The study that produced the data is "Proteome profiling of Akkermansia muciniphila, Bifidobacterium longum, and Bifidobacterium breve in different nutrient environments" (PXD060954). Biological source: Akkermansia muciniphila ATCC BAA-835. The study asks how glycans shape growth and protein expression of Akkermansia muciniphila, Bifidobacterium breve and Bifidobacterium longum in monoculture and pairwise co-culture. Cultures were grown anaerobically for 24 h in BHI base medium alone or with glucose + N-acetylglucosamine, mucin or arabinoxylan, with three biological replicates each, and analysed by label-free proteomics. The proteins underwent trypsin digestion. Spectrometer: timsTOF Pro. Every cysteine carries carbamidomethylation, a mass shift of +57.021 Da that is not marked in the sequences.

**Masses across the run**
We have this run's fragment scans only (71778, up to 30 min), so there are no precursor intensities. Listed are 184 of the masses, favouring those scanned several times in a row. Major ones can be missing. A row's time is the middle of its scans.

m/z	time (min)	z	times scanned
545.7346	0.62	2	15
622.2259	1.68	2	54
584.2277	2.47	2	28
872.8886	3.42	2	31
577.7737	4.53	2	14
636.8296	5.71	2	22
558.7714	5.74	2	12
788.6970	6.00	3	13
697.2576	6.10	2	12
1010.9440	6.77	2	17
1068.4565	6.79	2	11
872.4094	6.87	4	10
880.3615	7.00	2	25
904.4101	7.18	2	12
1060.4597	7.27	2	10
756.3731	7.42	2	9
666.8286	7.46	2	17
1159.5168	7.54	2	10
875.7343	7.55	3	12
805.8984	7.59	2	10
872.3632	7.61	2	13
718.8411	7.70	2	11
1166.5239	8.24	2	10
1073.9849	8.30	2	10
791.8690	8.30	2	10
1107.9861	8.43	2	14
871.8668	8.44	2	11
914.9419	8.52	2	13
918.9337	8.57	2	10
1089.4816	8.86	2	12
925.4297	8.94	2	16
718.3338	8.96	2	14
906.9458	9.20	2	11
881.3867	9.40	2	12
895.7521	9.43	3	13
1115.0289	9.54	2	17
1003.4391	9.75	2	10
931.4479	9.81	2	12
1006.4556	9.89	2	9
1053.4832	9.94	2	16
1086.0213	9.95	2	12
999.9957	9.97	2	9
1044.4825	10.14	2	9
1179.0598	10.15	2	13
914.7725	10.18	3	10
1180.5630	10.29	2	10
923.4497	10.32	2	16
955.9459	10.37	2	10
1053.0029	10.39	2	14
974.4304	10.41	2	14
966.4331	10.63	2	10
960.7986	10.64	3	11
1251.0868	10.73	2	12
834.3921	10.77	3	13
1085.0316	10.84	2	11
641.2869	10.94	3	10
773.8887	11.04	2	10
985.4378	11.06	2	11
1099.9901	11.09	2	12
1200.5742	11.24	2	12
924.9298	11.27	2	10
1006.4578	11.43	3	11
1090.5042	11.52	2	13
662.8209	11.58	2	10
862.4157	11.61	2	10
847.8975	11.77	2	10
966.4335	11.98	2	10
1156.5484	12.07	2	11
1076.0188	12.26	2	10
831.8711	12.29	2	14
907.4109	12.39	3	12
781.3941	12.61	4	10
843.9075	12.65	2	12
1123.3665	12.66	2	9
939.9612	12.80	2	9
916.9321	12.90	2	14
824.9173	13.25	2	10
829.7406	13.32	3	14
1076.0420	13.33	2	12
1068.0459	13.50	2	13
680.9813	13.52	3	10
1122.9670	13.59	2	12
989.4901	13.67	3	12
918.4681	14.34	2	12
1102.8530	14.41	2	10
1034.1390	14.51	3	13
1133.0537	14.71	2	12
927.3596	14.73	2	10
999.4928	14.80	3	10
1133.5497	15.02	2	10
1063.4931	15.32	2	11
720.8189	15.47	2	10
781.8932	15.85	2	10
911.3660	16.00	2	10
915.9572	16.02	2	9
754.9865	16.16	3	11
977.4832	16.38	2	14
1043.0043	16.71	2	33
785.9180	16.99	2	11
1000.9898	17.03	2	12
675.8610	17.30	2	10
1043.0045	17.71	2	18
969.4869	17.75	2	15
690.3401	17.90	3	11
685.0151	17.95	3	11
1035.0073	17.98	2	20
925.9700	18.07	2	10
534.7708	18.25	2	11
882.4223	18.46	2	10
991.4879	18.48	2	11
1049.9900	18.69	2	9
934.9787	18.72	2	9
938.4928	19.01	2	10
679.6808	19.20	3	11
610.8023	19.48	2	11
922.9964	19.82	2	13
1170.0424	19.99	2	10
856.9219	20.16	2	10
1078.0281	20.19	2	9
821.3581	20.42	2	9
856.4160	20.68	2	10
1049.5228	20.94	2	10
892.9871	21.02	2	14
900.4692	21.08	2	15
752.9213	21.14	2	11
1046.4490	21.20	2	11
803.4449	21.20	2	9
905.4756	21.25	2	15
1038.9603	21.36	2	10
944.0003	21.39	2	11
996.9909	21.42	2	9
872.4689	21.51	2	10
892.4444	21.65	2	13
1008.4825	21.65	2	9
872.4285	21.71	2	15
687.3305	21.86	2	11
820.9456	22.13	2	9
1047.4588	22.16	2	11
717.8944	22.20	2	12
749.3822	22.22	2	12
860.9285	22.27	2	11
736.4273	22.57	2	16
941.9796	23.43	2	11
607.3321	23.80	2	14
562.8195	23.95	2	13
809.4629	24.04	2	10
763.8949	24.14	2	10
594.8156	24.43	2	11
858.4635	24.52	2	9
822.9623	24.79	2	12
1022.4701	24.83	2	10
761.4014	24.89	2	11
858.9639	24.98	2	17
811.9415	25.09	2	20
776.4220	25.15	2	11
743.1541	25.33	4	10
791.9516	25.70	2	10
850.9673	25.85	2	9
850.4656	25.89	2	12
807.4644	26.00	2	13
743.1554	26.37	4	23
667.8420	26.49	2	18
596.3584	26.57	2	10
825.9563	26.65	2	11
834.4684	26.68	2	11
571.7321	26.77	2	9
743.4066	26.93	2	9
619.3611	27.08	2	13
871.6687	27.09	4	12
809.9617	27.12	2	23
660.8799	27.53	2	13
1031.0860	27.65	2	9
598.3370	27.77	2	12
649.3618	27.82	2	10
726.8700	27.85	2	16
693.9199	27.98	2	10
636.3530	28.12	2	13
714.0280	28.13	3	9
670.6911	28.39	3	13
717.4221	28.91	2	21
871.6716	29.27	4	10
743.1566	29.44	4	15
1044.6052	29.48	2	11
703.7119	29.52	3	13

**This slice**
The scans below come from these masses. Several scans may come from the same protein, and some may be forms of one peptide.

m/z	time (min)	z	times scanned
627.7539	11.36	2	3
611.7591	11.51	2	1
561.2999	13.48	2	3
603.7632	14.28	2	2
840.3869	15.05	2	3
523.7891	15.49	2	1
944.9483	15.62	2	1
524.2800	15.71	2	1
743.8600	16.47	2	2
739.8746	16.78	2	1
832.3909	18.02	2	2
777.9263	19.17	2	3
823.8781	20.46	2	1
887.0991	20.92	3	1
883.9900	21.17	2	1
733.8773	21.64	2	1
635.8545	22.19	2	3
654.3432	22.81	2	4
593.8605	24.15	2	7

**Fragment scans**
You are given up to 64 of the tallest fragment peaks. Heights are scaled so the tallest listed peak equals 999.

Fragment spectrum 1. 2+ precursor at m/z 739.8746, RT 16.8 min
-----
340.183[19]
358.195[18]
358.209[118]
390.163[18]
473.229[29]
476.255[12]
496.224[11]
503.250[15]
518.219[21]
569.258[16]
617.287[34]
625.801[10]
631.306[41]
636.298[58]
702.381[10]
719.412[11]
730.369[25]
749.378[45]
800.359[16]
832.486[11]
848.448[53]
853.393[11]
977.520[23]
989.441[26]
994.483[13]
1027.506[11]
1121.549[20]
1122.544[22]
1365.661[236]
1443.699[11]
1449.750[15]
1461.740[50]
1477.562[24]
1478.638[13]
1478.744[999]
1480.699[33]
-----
Peptide: LPEYQVIYDPNK, probability 99%
Annotated peaks:
precursor 1478.744
y11 1365.661
y3 358.209
y5 636.298
y7 848.448
y6 749.378
b5 631.306
internal PEYQV 617.287
y4 473.229
b6 730.369
y9-NH3 1122.544
internal PEYQ 518.219
b9 1121.549
b3 340.183
internal PEY 390.163
b4 503.250
a6 702.381
y10-H2O 2+ 625.801

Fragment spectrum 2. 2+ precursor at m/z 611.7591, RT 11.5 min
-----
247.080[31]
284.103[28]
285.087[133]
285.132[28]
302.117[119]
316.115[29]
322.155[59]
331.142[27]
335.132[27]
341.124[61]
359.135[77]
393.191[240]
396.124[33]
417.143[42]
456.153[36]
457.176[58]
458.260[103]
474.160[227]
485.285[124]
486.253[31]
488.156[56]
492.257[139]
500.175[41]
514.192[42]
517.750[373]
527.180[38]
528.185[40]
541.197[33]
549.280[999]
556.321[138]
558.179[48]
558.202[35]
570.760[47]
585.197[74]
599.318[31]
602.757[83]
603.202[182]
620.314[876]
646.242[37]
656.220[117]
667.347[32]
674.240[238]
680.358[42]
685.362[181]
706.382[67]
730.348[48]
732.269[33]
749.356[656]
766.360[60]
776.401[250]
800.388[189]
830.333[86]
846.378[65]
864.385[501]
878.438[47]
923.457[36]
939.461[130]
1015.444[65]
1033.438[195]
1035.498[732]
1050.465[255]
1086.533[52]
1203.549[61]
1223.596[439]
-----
Peptide: GDWDEAGVAM[Oxidation]R, probability 99%
Annotated peaks:
y5 549.280
y6 620.314
y7 749.356
y8 864.385
y9 1050.465
y3 393.191
b6 674.240
b4 474.160
y9-NH3 1033.438
y8-CH4SO 800.388
b5 603.202
y7-CH4SO 685.362
y4 492.257
y6-CH4SO 556.321
y5-CH4SO 485.285
b8 830.333
precursor-H2O 2+ 602.757
b3 359.135
b5-H2O 585.197
y8-H2O 846.378
b3-H2O 341.124
y2 322.155
internal DWD 417.143
a6 646.242
b4-H2O 456.153
internal DEA 316.115
a3 331.142

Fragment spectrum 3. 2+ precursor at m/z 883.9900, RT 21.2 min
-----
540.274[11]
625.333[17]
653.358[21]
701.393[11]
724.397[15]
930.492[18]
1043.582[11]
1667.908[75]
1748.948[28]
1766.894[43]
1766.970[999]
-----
Peptide: VPGANTLALTQAVDAAVR, probability 90%
Annotated peaks:
precursor 1766.970
y17 1667.908
b7 653.358
y9 930.492
b8 724.397
y10 1043.582
b6 540.274
y7 701.393

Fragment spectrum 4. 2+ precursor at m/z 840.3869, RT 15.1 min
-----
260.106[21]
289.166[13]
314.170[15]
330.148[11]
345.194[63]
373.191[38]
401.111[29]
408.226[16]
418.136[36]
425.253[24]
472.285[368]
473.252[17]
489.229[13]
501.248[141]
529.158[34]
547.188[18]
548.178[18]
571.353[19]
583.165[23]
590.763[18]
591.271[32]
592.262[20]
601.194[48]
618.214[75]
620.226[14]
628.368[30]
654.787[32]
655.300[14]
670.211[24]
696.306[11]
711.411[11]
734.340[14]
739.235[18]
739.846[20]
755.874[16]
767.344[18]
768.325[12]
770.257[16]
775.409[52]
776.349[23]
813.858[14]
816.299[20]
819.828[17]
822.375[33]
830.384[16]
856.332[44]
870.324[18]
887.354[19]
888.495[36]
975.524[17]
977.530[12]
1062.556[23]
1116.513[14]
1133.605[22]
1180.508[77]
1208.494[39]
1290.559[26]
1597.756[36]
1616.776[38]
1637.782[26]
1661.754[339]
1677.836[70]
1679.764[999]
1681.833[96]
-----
Peptide: QCEEASSIM[Oxidation]GVPSLR, probability 99%
Annotated peaks:
precursor 1679.764
y4 472.285
b5 618.214
y7 775.409
b5-NH3 601.194
b11 1208.494
b3 418.136
y8 888.495
b4-H2O 529.158
y6 628.368
b3-NH3 401.111
y10 1062.556
y14 2+ 776.349
y11 1133.605
b8-H2O 887.354
y5 571.353
y14-H2O 2+ 767.344
b4 547.188
y9 975.524
y7-CH4SO 711.411
Probably mixed in: MAGLQPAGVCCEIM[Oxidation]K, 2+, precursor 840.88. Ions: b3 260.106, b4 373.191, b5 501.248, y5 696.306, y6 856.332, y10 1180.508

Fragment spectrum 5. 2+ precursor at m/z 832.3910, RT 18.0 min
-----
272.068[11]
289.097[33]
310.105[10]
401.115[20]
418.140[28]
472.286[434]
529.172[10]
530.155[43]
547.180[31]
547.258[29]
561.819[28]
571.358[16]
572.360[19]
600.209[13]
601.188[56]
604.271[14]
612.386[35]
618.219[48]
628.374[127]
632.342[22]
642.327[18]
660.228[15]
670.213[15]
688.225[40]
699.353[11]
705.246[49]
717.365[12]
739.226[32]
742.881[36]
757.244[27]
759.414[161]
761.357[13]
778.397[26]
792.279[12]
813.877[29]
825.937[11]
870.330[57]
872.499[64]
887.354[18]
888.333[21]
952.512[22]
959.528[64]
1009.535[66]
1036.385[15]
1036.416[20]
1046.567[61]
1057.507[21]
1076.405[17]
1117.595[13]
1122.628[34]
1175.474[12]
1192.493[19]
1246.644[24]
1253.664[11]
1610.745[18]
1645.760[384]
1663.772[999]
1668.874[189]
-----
Relative to scan 4, this peptide measures about 15.99 Da lighter. Recurring here: scan 4's b3, b4, b5, y4, y5 and y6. Shifted by that mass: that scan's b11 to 1192.493, y7 to 759.414, y8 to 872.499, y9 to 959.528, y10 to 1046.567.
Peptide: QCEEASSIMGVPSLR, probability 99%
Annotated peaks:
precursor 1663.772
y4 472.286
y7 759.414
y6 628.374
y8 872.499
y9 959.528
y10 1046.567
b5-NH3 601.188
b6 705.246
b5 618.219
b4-NH3 530.155
b6-NH3 688.225
b2 289.097
b4 547.180
b3 418.140
y12 1246.644
b8-NH3 888.333
b3-NH3 401.115
b9 1036.416
b11 1192.493
b8-H2O 887.354
b10-NH3 1076.405
y5 571.358
y11 1117.595
b5-H2O 600.209
b7 792.279
b11-NH3 1175.474
b2-NH3 272.068
b4-H2O 529.172

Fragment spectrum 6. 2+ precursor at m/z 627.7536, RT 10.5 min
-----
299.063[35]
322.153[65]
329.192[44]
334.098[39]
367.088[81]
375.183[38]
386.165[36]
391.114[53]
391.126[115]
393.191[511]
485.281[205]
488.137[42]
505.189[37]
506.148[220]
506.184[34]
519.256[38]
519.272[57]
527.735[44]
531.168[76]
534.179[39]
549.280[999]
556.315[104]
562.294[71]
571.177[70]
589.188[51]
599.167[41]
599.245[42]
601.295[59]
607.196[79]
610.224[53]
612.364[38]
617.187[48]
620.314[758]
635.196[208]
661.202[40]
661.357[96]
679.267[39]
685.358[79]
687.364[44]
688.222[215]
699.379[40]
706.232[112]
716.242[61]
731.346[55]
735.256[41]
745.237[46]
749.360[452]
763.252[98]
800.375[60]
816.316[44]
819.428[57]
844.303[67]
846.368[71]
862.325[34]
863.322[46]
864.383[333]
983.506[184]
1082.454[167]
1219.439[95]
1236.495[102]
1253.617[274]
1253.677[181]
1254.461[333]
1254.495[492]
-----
Relative to scan 2, the neutral mass is about 31.99 Da heavier. Recurring here: scan 2's y2, y3, y5, y6, y7 and y8. Shifted by that mass: scan 2's b3 to 391.126, b4 to 506.148, b5 to 635.196, b6 to 706.232, b8 to 862.325.
Peptide: GDW[Dioxidation]DEAGVAM[Oxidation]R, probability 90%
Annotated peaks:
y5 549.280
y6 620.314
y3 393.191
y7 749.360
y8 864.383
b4 506.148
b6-H2O 688.222
b5 635.196
y5-CH4SO 485.281
y9 1082.454
b3 391.126
b6 706.232
b7 763.252
y7-CH4SO 685.358
a5 607.196
y8-H2O 846.368
b8-H2O 844.303
y2 322.153
y7-H2O 731.346
b5-H2O 617.187
b7-H2O 745.237
y3-CH4SO 329.192
y10 2+ 599.245
b4-H2O 488.137
a7 735.256
internal W[Dioxidation]DEA 534.179
y7 2+ 375.183
b8 862.325

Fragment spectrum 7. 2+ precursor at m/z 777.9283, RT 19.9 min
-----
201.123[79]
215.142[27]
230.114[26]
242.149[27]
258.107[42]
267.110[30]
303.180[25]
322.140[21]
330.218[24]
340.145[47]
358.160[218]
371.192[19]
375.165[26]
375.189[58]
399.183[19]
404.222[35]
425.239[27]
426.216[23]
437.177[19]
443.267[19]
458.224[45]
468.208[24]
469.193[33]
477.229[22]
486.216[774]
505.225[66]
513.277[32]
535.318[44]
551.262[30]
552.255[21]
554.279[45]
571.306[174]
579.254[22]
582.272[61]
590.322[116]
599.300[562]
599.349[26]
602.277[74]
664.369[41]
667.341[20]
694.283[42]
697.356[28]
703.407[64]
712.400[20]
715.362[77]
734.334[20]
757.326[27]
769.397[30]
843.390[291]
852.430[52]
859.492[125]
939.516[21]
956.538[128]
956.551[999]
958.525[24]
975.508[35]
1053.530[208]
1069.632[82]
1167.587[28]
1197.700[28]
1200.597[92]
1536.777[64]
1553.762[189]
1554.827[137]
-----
Peptide: DIEQIPGVLSVTQR, probability 99%
Annotated peaks:
y9 956.551
b4 486.216
b5 599.300
b3 358.160
a5 571.306
y8 859.492
y5 590.322
y10 1069.632
a2 201.123
y6 703.407
b5-NH3 582.272
b3-H2O 340.145
a4 458.224
y10 2+ 535.318
internal EQ 258.107
y3 404.222
b4-NH3 469.193
y11 1197.700
internal QI 242.149
y11 2+ 599.349
internal TQ 230.114
y2 303.180
b4-H2O 468.208
y9-NH3 939.516
internal IEQ 371.192
Probably mixed in: GYTAWDPTSPAFIK, 2+, precursor 777.38. Ions: b3 322.140, b5 579.254, b6 694.283, y9 975.508

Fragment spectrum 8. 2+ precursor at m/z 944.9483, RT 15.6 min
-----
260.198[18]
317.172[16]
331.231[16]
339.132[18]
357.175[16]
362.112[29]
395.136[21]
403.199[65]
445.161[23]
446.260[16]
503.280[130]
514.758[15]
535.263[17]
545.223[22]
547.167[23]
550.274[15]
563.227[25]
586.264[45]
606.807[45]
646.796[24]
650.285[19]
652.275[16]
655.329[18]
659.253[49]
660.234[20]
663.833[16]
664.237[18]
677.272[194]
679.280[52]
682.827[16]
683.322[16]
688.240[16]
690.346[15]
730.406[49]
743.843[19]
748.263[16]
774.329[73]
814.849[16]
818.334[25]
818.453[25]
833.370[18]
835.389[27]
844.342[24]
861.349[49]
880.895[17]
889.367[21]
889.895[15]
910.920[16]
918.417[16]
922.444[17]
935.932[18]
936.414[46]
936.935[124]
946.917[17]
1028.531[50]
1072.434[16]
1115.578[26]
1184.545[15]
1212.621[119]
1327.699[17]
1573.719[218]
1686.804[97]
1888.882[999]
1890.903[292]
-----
Peptide: AMISCNPSPNSNLGDLAK, probability 99%
Annotated peaks:
precursor 1888.882
y15 1573.719
b6 677.272
y5 503.280
y12 1212.621
y16 1686.804
b7 774.329
b4 403.199
y10 1028.531
b6-H2O 659.253
y7 730.406
b8 861.349
y12 2+ 606.807
internal SCN 362.112
y16-NH3 2+ 835.389
y11 1115.578
b5 563.227
b8-NH3 844.342
b5-H2O 545.223
y14 2+ 743.843
y13-NH3 2+ 655.329
precursor-H2O 2+ 935.932
y3 331.231
internal GDLA 357.175
y13 2+ 663.833
y4 446.260
b10 1072.434

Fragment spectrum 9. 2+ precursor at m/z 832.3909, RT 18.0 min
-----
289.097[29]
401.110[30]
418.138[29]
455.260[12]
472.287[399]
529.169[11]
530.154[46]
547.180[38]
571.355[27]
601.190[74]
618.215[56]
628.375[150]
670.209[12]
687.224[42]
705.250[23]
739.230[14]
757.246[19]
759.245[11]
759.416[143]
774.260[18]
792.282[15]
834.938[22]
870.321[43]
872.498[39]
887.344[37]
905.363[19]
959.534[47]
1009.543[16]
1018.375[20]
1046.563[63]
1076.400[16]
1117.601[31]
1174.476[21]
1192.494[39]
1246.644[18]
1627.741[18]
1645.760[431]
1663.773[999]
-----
The same precursor as scan 5 and at about the same time. The peaks in common include scan 5's y5, y6, y7, y8, y9, y10, y11 and y12.
Peptide: QCEEASSIMGVPSLR, probability 99%
Annotated peaks:
precursor 1663.773
y4 472.287
y6 628.375
y7 759.416
b5-NH3 601.190
y10 1046.563
b5 618.215
y9 959.534
b4-NH3 530.154
b11 1192.494
y8 872.498
b4 547.180
y11 1117.601
b3-NH3 401.110
b2 289.097
b3 418.138
y5 571.355
b6 705.250
b11-H2O 1174.476
b8 905.363
y12 1246.644
b10-NH3 1076.400
b7 792.282
y4-NH3 455.260
b4-H2O 529.169

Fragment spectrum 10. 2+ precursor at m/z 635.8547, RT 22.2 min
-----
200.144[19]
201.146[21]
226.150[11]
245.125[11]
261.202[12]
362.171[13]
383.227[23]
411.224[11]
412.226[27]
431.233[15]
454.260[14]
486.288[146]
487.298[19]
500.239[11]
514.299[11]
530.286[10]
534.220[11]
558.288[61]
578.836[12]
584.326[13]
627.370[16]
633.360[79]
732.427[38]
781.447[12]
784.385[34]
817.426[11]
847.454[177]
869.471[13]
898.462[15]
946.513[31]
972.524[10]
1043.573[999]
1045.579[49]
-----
Peptide: NIPVDVFPELK, probability 99%
Annotated peaks:
y9 1043.573
y7 847.454
y4 486.288
y5 633.360
internal PVDVF 558.288
y6 732.427
y8 946.513
internal DVF 362.171
y10 2+ 578.836
internal PVDV 411.224

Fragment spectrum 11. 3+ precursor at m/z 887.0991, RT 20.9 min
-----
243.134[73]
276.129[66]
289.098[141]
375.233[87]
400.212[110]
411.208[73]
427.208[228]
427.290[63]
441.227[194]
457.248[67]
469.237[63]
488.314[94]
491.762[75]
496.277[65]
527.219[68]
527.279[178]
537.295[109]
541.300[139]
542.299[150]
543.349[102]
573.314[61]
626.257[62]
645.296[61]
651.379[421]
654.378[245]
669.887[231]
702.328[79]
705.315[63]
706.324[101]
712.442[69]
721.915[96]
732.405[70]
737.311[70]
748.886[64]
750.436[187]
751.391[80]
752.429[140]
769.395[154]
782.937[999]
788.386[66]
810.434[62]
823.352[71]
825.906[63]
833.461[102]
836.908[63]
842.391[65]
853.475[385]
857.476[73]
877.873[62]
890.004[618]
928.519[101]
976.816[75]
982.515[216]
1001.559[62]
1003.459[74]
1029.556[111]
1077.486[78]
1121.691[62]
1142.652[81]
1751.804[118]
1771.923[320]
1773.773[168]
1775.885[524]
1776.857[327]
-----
Peptide: VAQELLDGYCQETGIETTYLVTR, probability 90%
Annotated peaks:
y5 651.379
y7 853.475
b6 654.378
y8 982.515
y6 752.429
b5 541.300
y4 488.314
y3 375.233
b7-H2O 751.391
y8 2+ 491.762
y17 2+ 1003.459

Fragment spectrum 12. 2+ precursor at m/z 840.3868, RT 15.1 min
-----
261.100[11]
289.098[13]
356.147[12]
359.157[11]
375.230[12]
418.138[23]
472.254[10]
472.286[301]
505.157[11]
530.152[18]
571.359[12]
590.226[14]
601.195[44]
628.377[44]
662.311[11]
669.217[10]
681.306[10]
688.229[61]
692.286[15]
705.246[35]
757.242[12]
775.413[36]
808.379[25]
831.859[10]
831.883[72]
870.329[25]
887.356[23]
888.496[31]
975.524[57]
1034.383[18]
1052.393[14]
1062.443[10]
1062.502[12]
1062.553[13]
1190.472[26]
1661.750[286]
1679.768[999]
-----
The same precursor as scan 4 and at about the same time. Recurring here: scan 4's b3, y4, y5, y6, y7, y8, y9 and y10.
Peptide: QCEEASSIM[Oxidation]GVPSLR, probability 99%
Annotated peaks:
precursor 1679.768
y4 472.286
precursor-NH3 2+ 831.883
b6-NH3 688.229
y9 975.524
y6 628.377
b5-NH3 601.195
y7 775.413
b6 705.246
y8 888.496
b11-H2O 1190.472
b3 418.138
b8-H2O 887.356
b9-H2O 1034.383
b4-NH3 530.152
b9 1052.393
b2 289.098
y10 1062.553
y3 375.230
y5 571.359
a2 261.100

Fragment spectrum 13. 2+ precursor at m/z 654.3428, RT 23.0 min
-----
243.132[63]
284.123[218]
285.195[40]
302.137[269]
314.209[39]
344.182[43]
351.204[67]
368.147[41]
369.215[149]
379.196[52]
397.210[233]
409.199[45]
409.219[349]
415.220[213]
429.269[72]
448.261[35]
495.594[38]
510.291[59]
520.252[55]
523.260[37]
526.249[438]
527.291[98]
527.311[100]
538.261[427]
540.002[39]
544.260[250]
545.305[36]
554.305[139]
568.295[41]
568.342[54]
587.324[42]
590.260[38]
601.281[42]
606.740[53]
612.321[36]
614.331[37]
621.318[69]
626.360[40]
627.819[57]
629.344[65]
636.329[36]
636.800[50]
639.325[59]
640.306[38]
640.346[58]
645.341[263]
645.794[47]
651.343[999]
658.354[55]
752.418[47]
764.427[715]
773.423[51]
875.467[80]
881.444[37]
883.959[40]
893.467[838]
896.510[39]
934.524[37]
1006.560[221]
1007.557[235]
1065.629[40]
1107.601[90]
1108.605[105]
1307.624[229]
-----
Peptide: EATLELLESFR, probability 99%
Annotated peaks:
y5 651.343
y7 893.467
y6 764.427
b5-H2O 526.249
y4 538.261
y3 409.219
b3 302.137
precursor-H2O 2+ 645.341
b5 544.260
y8 isotope 1007.557
b4-H2O 397.210
y8 1006.560
b3-H2O 284.123
b4 415.220
y9 2+ 554.305
y9 isotope 1108.605
y9 1107.601
y7-H2O 875.467
internal LE 243.132
b6-H2O 639.325
y4-H2O 520.252
b7-H2O 752.418
internal TLE 344.182
y9-H2O 2+ 545.305

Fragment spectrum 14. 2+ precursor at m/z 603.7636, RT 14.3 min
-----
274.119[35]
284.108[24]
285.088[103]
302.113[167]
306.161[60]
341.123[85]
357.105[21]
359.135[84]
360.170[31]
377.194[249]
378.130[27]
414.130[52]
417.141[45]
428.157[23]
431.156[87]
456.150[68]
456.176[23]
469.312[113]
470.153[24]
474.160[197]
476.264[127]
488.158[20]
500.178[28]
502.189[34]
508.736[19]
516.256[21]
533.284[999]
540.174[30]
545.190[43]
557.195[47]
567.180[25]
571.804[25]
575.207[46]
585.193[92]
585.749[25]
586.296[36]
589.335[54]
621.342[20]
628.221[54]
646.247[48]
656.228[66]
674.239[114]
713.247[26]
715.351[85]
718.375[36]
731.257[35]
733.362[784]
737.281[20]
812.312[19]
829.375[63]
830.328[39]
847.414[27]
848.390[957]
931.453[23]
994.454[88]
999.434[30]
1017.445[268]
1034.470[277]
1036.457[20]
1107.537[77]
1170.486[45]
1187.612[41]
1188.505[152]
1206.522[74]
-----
Compared with scan 2, the neutral mass is about 15.99 Da lighter. Shared peaks include scan 2's b3, b4, b6 and b8. Shifted by that mass: scan 2's y2 to 306.161, y3 to 377.194, y4 to 476.264, y5 to 533.284, y7 to 733.362.
Peptide: GDWDEAGVAMR, probability 99%
Annotated peaks:
y5 533.284
y8 848.390
y7 733.362
y9 1034.470
y9-NH3 1017.445
y3 377.194
b4 474.160
internal DW 302.113
y4 476.264
b6 674.239
b5-H2O 585.193
internal WDE 431.156
b3-H2O 341.123
y7-H2O 715.351
b3 359.135
precursor 1206.522
b4-H2O 456.150
b6-H2O 656.228
y2 306.161
a6 646.247
internal DWD 417.141
b8 830.328
b7 731.257
internal DW-CO 274.119
internal WDEA 502.189
y3-NH3 360.170
b7-H2O 713.247
y5-NH3 516.256
b8-H2O 812.312
y9-H2O 2+ 508.736
Probably mixed in: VLM[Oxidation]EEPFTPK, 2+, precursor 603.80. Ions: y5 589.335, y6 718.375, y7 847.414, y8 994.454, y9 1107.537

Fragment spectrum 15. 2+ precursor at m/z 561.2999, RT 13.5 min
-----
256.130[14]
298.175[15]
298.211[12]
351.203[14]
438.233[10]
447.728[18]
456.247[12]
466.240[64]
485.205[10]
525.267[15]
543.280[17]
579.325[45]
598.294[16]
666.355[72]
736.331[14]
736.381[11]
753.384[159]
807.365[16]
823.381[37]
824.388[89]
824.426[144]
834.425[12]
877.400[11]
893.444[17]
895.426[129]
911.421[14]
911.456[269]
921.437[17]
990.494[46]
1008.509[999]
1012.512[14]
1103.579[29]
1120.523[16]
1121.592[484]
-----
Peptide: IPSASSIYGAR, probability 99%
Annotated peaks:
y10 1008.509
precursor 1121.592
y9 911.456
y7 753.384
y8 824.426
y6 666.355
y4 466.240
y10-H2O 990.494
y5 579.325
y9-H2O 893.444
b6 543.280
b6-H2O 525.267
b3 298.175
b4-H2O 351.203
internal PSA 256.130
b5 456.247
b5-H2O 438.233

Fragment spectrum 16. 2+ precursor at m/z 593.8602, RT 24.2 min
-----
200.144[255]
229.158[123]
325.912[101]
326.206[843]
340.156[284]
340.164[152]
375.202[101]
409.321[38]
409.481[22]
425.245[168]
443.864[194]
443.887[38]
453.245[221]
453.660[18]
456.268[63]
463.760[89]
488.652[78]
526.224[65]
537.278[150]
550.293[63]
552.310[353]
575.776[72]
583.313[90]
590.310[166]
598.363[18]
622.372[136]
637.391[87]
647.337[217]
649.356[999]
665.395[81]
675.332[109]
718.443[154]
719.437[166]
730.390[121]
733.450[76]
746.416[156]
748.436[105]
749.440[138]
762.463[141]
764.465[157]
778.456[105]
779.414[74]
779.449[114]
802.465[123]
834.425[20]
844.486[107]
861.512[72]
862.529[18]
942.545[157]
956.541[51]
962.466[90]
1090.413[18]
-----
Peptide: unknown

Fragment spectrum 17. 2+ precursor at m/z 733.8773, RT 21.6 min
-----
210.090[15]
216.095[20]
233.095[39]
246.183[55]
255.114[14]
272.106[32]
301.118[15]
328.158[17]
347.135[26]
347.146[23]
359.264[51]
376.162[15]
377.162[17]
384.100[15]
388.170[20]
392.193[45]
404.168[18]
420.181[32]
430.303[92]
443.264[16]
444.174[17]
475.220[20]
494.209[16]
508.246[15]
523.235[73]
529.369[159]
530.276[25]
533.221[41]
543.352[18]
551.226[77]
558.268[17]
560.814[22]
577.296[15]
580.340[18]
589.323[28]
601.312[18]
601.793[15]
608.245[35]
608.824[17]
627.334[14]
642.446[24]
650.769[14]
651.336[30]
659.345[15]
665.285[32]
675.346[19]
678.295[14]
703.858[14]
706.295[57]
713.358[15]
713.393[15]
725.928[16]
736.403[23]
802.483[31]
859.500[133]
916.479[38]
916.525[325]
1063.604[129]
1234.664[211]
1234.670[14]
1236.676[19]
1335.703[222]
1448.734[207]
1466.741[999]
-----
Peptide: MTGGGFGGCIVALVK, probability 99%
Annotated peaks:
precursor 1466.741
y9 916.525
y14 1335.703
y13 1234.664
y5 529.369
y8 859.500
y10 1063.604
y4 430.303
b6 551.226
a6 523.235
y2 246.183
y3 359.264
b6-H2O 533.221
b2 233.095
b7 608.245
b3-H2O 272.106
y7 802.483
y12 2+ 589.323
b4 347.135
y6 642.446
y11 2+ 560.814
b5 404.168
a5 376.162
y14-H2O 2+ 659.345

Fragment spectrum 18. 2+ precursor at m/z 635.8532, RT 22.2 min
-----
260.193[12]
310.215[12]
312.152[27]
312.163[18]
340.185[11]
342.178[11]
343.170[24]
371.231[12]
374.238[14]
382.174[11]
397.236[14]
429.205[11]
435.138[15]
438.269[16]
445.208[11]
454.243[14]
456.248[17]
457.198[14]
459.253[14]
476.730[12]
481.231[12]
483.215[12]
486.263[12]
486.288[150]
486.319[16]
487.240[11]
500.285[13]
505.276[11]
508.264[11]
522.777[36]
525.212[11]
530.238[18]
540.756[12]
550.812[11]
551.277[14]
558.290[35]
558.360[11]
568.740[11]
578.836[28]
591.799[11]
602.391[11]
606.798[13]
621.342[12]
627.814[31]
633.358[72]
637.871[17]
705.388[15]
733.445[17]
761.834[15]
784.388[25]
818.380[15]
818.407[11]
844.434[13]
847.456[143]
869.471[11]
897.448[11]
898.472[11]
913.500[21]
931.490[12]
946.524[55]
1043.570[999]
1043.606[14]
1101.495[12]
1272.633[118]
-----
Same precursor as scan 10 and at about the same time. Recurring here: that scan's y4, y5, y7, y8, y9 and y10 2+.
Peptide: NIPVDVFPELK, probability 99%
Annotated peaks:
y9 1043.570
y4 486.288
y7 847.456
y5 633.358
y8 946.524
internal PVDVF 558.290
y10 2+ 578.836
internal PVD 312.152
y2 260.193
y3-H2O 371.231
internal PEL 340.185

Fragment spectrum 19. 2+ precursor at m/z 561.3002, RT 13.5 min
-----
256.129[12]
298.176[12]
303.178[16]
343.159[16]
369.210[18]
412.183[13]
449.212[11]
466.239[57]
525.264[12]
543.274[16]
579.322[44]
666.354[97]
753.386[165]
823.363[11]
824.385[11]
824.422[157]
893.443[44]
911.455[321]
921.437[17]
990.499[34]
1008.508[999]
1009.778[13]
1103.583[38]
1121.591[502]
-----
Same precursor as scan 15 and at about the same time. The peaks in common include scan 15's b6, y4, y5, y6, y7, y8, y9 and y10.
Peptide: IPSASSIYGAR, probability 99%
Annotated peaks:
y10 1008.508
precursor 1121.591
y9 911.455
y7 753.386
y8 824.422
y6 666.354
y4 466.239
y9-H2O 893.443
y5 579.322
y10-H2O 990.499
b4 369.210
y3 303.178
internal PSAS 343.159
b6 543.274
internal PSA 256.129
b6-H2O 525.264
b3 298.176
y4-NH3 449.212

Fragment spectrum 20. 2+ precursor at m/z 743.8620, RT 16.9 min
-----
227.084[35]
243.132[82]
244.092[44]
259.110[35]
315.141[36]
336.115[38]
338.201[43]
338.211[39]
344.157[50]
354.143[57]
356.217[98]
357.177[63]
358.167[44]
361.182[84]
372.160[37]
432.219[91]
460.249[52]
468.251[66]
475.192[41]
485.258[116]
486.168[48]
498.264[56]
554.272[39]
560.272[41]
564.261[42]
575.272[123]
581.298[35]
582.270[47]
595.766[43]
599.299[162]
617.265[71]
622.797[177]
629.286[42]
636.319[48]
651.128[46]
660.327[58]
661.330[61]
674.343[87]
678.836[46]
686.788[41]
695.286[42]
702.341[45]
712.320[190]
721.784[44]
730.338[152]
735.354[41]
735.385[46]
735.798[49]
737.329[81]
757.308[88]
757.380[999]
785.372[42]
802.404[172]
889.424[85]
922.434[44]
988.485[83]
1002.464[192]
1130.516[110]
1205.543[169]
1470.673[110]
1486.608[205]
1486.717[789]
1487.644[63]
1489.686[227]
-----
Peptide: EILENMPEVADAR, probability 99%
Annotated peaks:
y7 757.380
precursor 1486.717
y9 1002.464
y11 2+ 622.797
b5 599.299
b6 730.338
b4 485.258
b3 356.217
y4 432.219
y3 361.182
b2 243.132
internal LEN 357.177
y6 660.327
y3-NH3 344.157
b5-NH3 582.270
a6 702.341
internal EN 244.092
precursor-NH3 2+ 735.354
b3-H2O 338.211

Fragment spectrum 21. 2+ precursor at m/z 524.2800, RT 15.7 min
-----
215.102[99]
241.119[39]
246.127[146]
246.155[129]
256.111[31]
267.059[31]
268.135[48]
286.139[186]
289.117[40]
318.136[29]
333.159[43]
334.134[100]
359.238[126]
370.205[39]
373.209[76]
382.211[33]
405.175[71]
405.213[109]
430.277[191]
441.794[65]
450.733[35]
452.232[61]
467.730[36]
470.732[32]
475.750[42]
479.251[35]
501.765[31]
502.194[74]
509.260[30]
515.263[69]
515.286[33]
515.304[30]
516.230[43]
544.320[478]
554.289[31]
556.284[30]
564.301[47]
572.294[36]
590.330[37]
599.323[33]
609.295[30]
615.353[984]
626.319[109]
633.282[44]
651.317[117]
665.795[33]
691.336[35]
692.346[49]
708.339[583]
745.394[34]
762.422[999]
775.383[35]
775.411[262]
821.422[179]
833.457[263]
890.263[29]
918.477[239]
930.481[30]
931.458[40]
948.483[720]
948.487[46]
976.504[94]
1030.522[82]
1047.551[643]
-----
Peptide: VN[Deamidated]AFANALAR, probability 99%
Annotated peaks:
y7 762.422
y6 615.353
precursor 1047.551
y5 544.320
y8 833.457
y4 430.277
b3 286.139
y2 246.155
y3 359.238
b2 215.102
internal N[Deamidated]AFA 405.175
y9 948.487
y9-NH3 931.458
internal ANAL 370.205
y7-NH3 745.394

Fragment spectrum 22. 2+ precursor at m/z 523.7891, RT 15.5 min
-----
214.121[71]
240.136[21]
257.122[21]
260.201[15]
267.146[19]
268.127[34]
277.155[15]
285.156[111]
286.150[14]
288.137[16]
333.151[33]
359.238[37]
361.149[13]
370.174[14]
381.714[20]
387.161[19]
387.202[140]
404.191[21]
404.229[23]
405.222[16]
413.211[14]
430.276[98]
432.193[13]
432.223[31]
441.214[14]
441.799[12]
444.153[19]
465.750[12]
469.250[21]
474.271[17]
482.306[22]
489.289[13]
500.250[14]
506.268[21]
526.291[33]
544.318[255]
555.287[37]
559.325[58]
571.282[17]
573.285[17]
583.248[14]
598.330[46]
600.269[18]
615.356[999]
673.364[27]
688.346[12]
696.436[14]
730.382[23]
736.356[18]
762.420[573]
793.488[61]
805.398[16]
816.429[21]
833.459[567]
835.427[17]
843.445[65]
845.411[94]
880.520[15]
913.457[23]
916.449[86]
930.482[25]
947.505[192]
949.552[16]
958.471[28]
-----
Compared with scan 21, this peptide measures about 0.98 Da lighter. Shared peaks include scan 21's y3, y4, y5, y6, y7 and y8. Moved by the same mass: scan 21's b2 to 214.121, b3 to 285.156, y9 to 947.505.
Peptide: VNAFANALAR, probability 99%
Annotated peaks:
y6 615.356
y7 762.420
y8 833.459
y5 544.318
y9 947.505
b3 285.156
y4 430.276
b2 214.121
y6-NH3 598.330
y3 359.238
b3-NH3 268.127
b4 432.223
y9-NH3 930.482
a4 404.229
y8-NH3 816.429
internal ANA 257.122
internal NAFA 404.191
y7 2+ 381.714
b3-H2O 267.146
b6-NH3 600.269
b7 688.346

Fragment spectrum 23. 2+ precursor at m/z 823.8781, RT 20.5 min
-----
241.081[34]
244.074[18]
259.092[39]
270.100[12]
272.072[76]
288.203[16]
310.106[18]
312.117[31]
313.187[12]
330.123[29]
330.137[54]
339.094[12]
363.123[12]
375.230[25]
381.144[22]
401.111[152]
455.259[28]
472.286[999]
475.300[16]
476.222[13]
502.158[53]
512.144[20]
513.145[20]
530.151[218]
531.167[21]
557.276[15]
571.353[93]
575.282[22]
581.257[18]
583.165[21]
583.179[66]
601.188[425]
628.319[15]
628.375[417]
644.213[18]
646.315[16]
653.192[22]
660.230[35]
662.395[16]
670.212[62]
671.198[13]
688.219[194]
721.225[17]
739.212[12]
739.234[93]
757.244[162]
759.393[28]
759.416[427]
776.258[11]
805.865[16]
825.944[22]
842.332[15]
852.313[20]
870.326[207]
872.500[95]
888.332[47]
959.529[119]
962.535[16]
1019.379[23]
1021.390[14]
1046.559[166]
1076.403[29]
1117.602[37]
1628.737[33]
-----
Against scan 9, this peptide measures about 17.03 Da lighter. Recurring here: scan 9's y4, y5, y6, y7, y8, y9, y10 and y11. Shifted by that mass: that scan's b2 to 272.072, b3 to 401.111, b4 to 530.151, b5 to 601.188, b6 to 688.219.
Peptide: [Gln->pyro-Glu]-QCEEASSIMGVPSLR, probability 99%
Annotated peaks:
y4 472.286
y7 759.416
b5 601.188
y6 628.375
b4 530.151
b8-H2O 870.326
b6 688.219
y10 1046.559
b7-H2O 757.244
b3 401.111
y9 959.529
y8 872.500
y5 571.353
b2 272.072
b5-H2O 583.179
b6-H2O 670.212
a4 502.158
b8 888.332
internal EE 259.092
y11 1117.602
a6 660.230
internal EE-H2O 241.081
b10 1076.403
y4-NH3 455.259
y3 375.230
b9 1019.379
b4-H2O 512.144
a2 244.074
y2 288.203
b6-NH3 671.198

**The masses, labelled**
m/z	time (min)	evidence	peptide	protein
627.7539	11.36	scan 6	GDW[Dioxidation]DEAGVAM[Oxidation]R	Galactokinase (B2UQR6)
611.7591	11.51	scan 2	GDWDEAGVAM[Oxidation]R	Galactokinase (B2UQR6)
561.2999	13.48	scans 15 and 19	IPSASSIYGAR	Galactokinase (B2UQR6)
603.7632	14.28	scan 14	GDWDEAGVAMR	Galactokinase (B2UQR6)
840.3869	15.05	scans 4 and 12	QCEEASSIM[Oxidation]GVPSLR	Galactokinase (B2UQR6)
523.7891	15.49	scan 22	VNAFANALAR	Galactokinase (B2UQR6)
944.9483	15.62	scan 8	AMISCNPSPNSNLGDLAK	Acriflavin resistance protein (B2UR00)
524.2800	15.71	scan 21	VN[Deamidated]AFANALAR	Galactokinase (B2UQR6)
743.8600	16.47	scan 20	EILENMPEVADAR	Acriflavin resistance protein (B2UR00)
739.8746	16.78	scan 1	LPEYQVIYDPNK	Acriflavin resistance protein (B2UR00)
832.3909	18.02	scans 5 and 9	QCEEASSIMGVPSLR	Galactokinase (B2UQR6)
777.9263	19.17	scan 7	DIEQIPGVLSVTQR	Acriflavin resistance protein (B2UR00)
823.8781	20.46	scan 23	[Gln->pyro-Glu]-QCEEASSIMGVPSLR	Galactokinase (B2UQR6)
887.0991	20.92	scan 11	VAQELLDGYCQETGIETTYLVTR	Galactokinase (B2UQR6)
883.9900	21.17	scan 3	VPGANTLALTQAVDAAVR	Acriflavin resistance protein (B2UR00)
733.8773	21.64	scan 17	MTGGGFGGCIVALVK	Galactokinase (B2UQR6)
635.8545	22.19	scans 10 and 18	NIPVDVFPELK	Acriflavin resistance protein (B2UR00)
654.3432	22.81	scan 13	EATLELLESFR	Galactokinase (B2UQR6)
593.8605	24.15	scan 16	unknown	-

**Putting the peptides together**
- Scans 1, 3, 7, 8, 10, 18 and 20: 6 peptides of Acriflavin resistance protein (Amuc_1059, B2UR00). These scans cover residues 32-42, 182-193, 289-306, 595-608, 697-709 and 817-834 of its 1052 residues.
- Scans 2, 4, 5, 6, 9, 11, 12, 13, 14, 15, 17, 19, 21, 22 and 23: 7 peptides of Galactokinase (Amuc_0969, B2UQR6). These scans cover residues 234-259, 280-300, 327-352 and 359-381 of its 392 residues.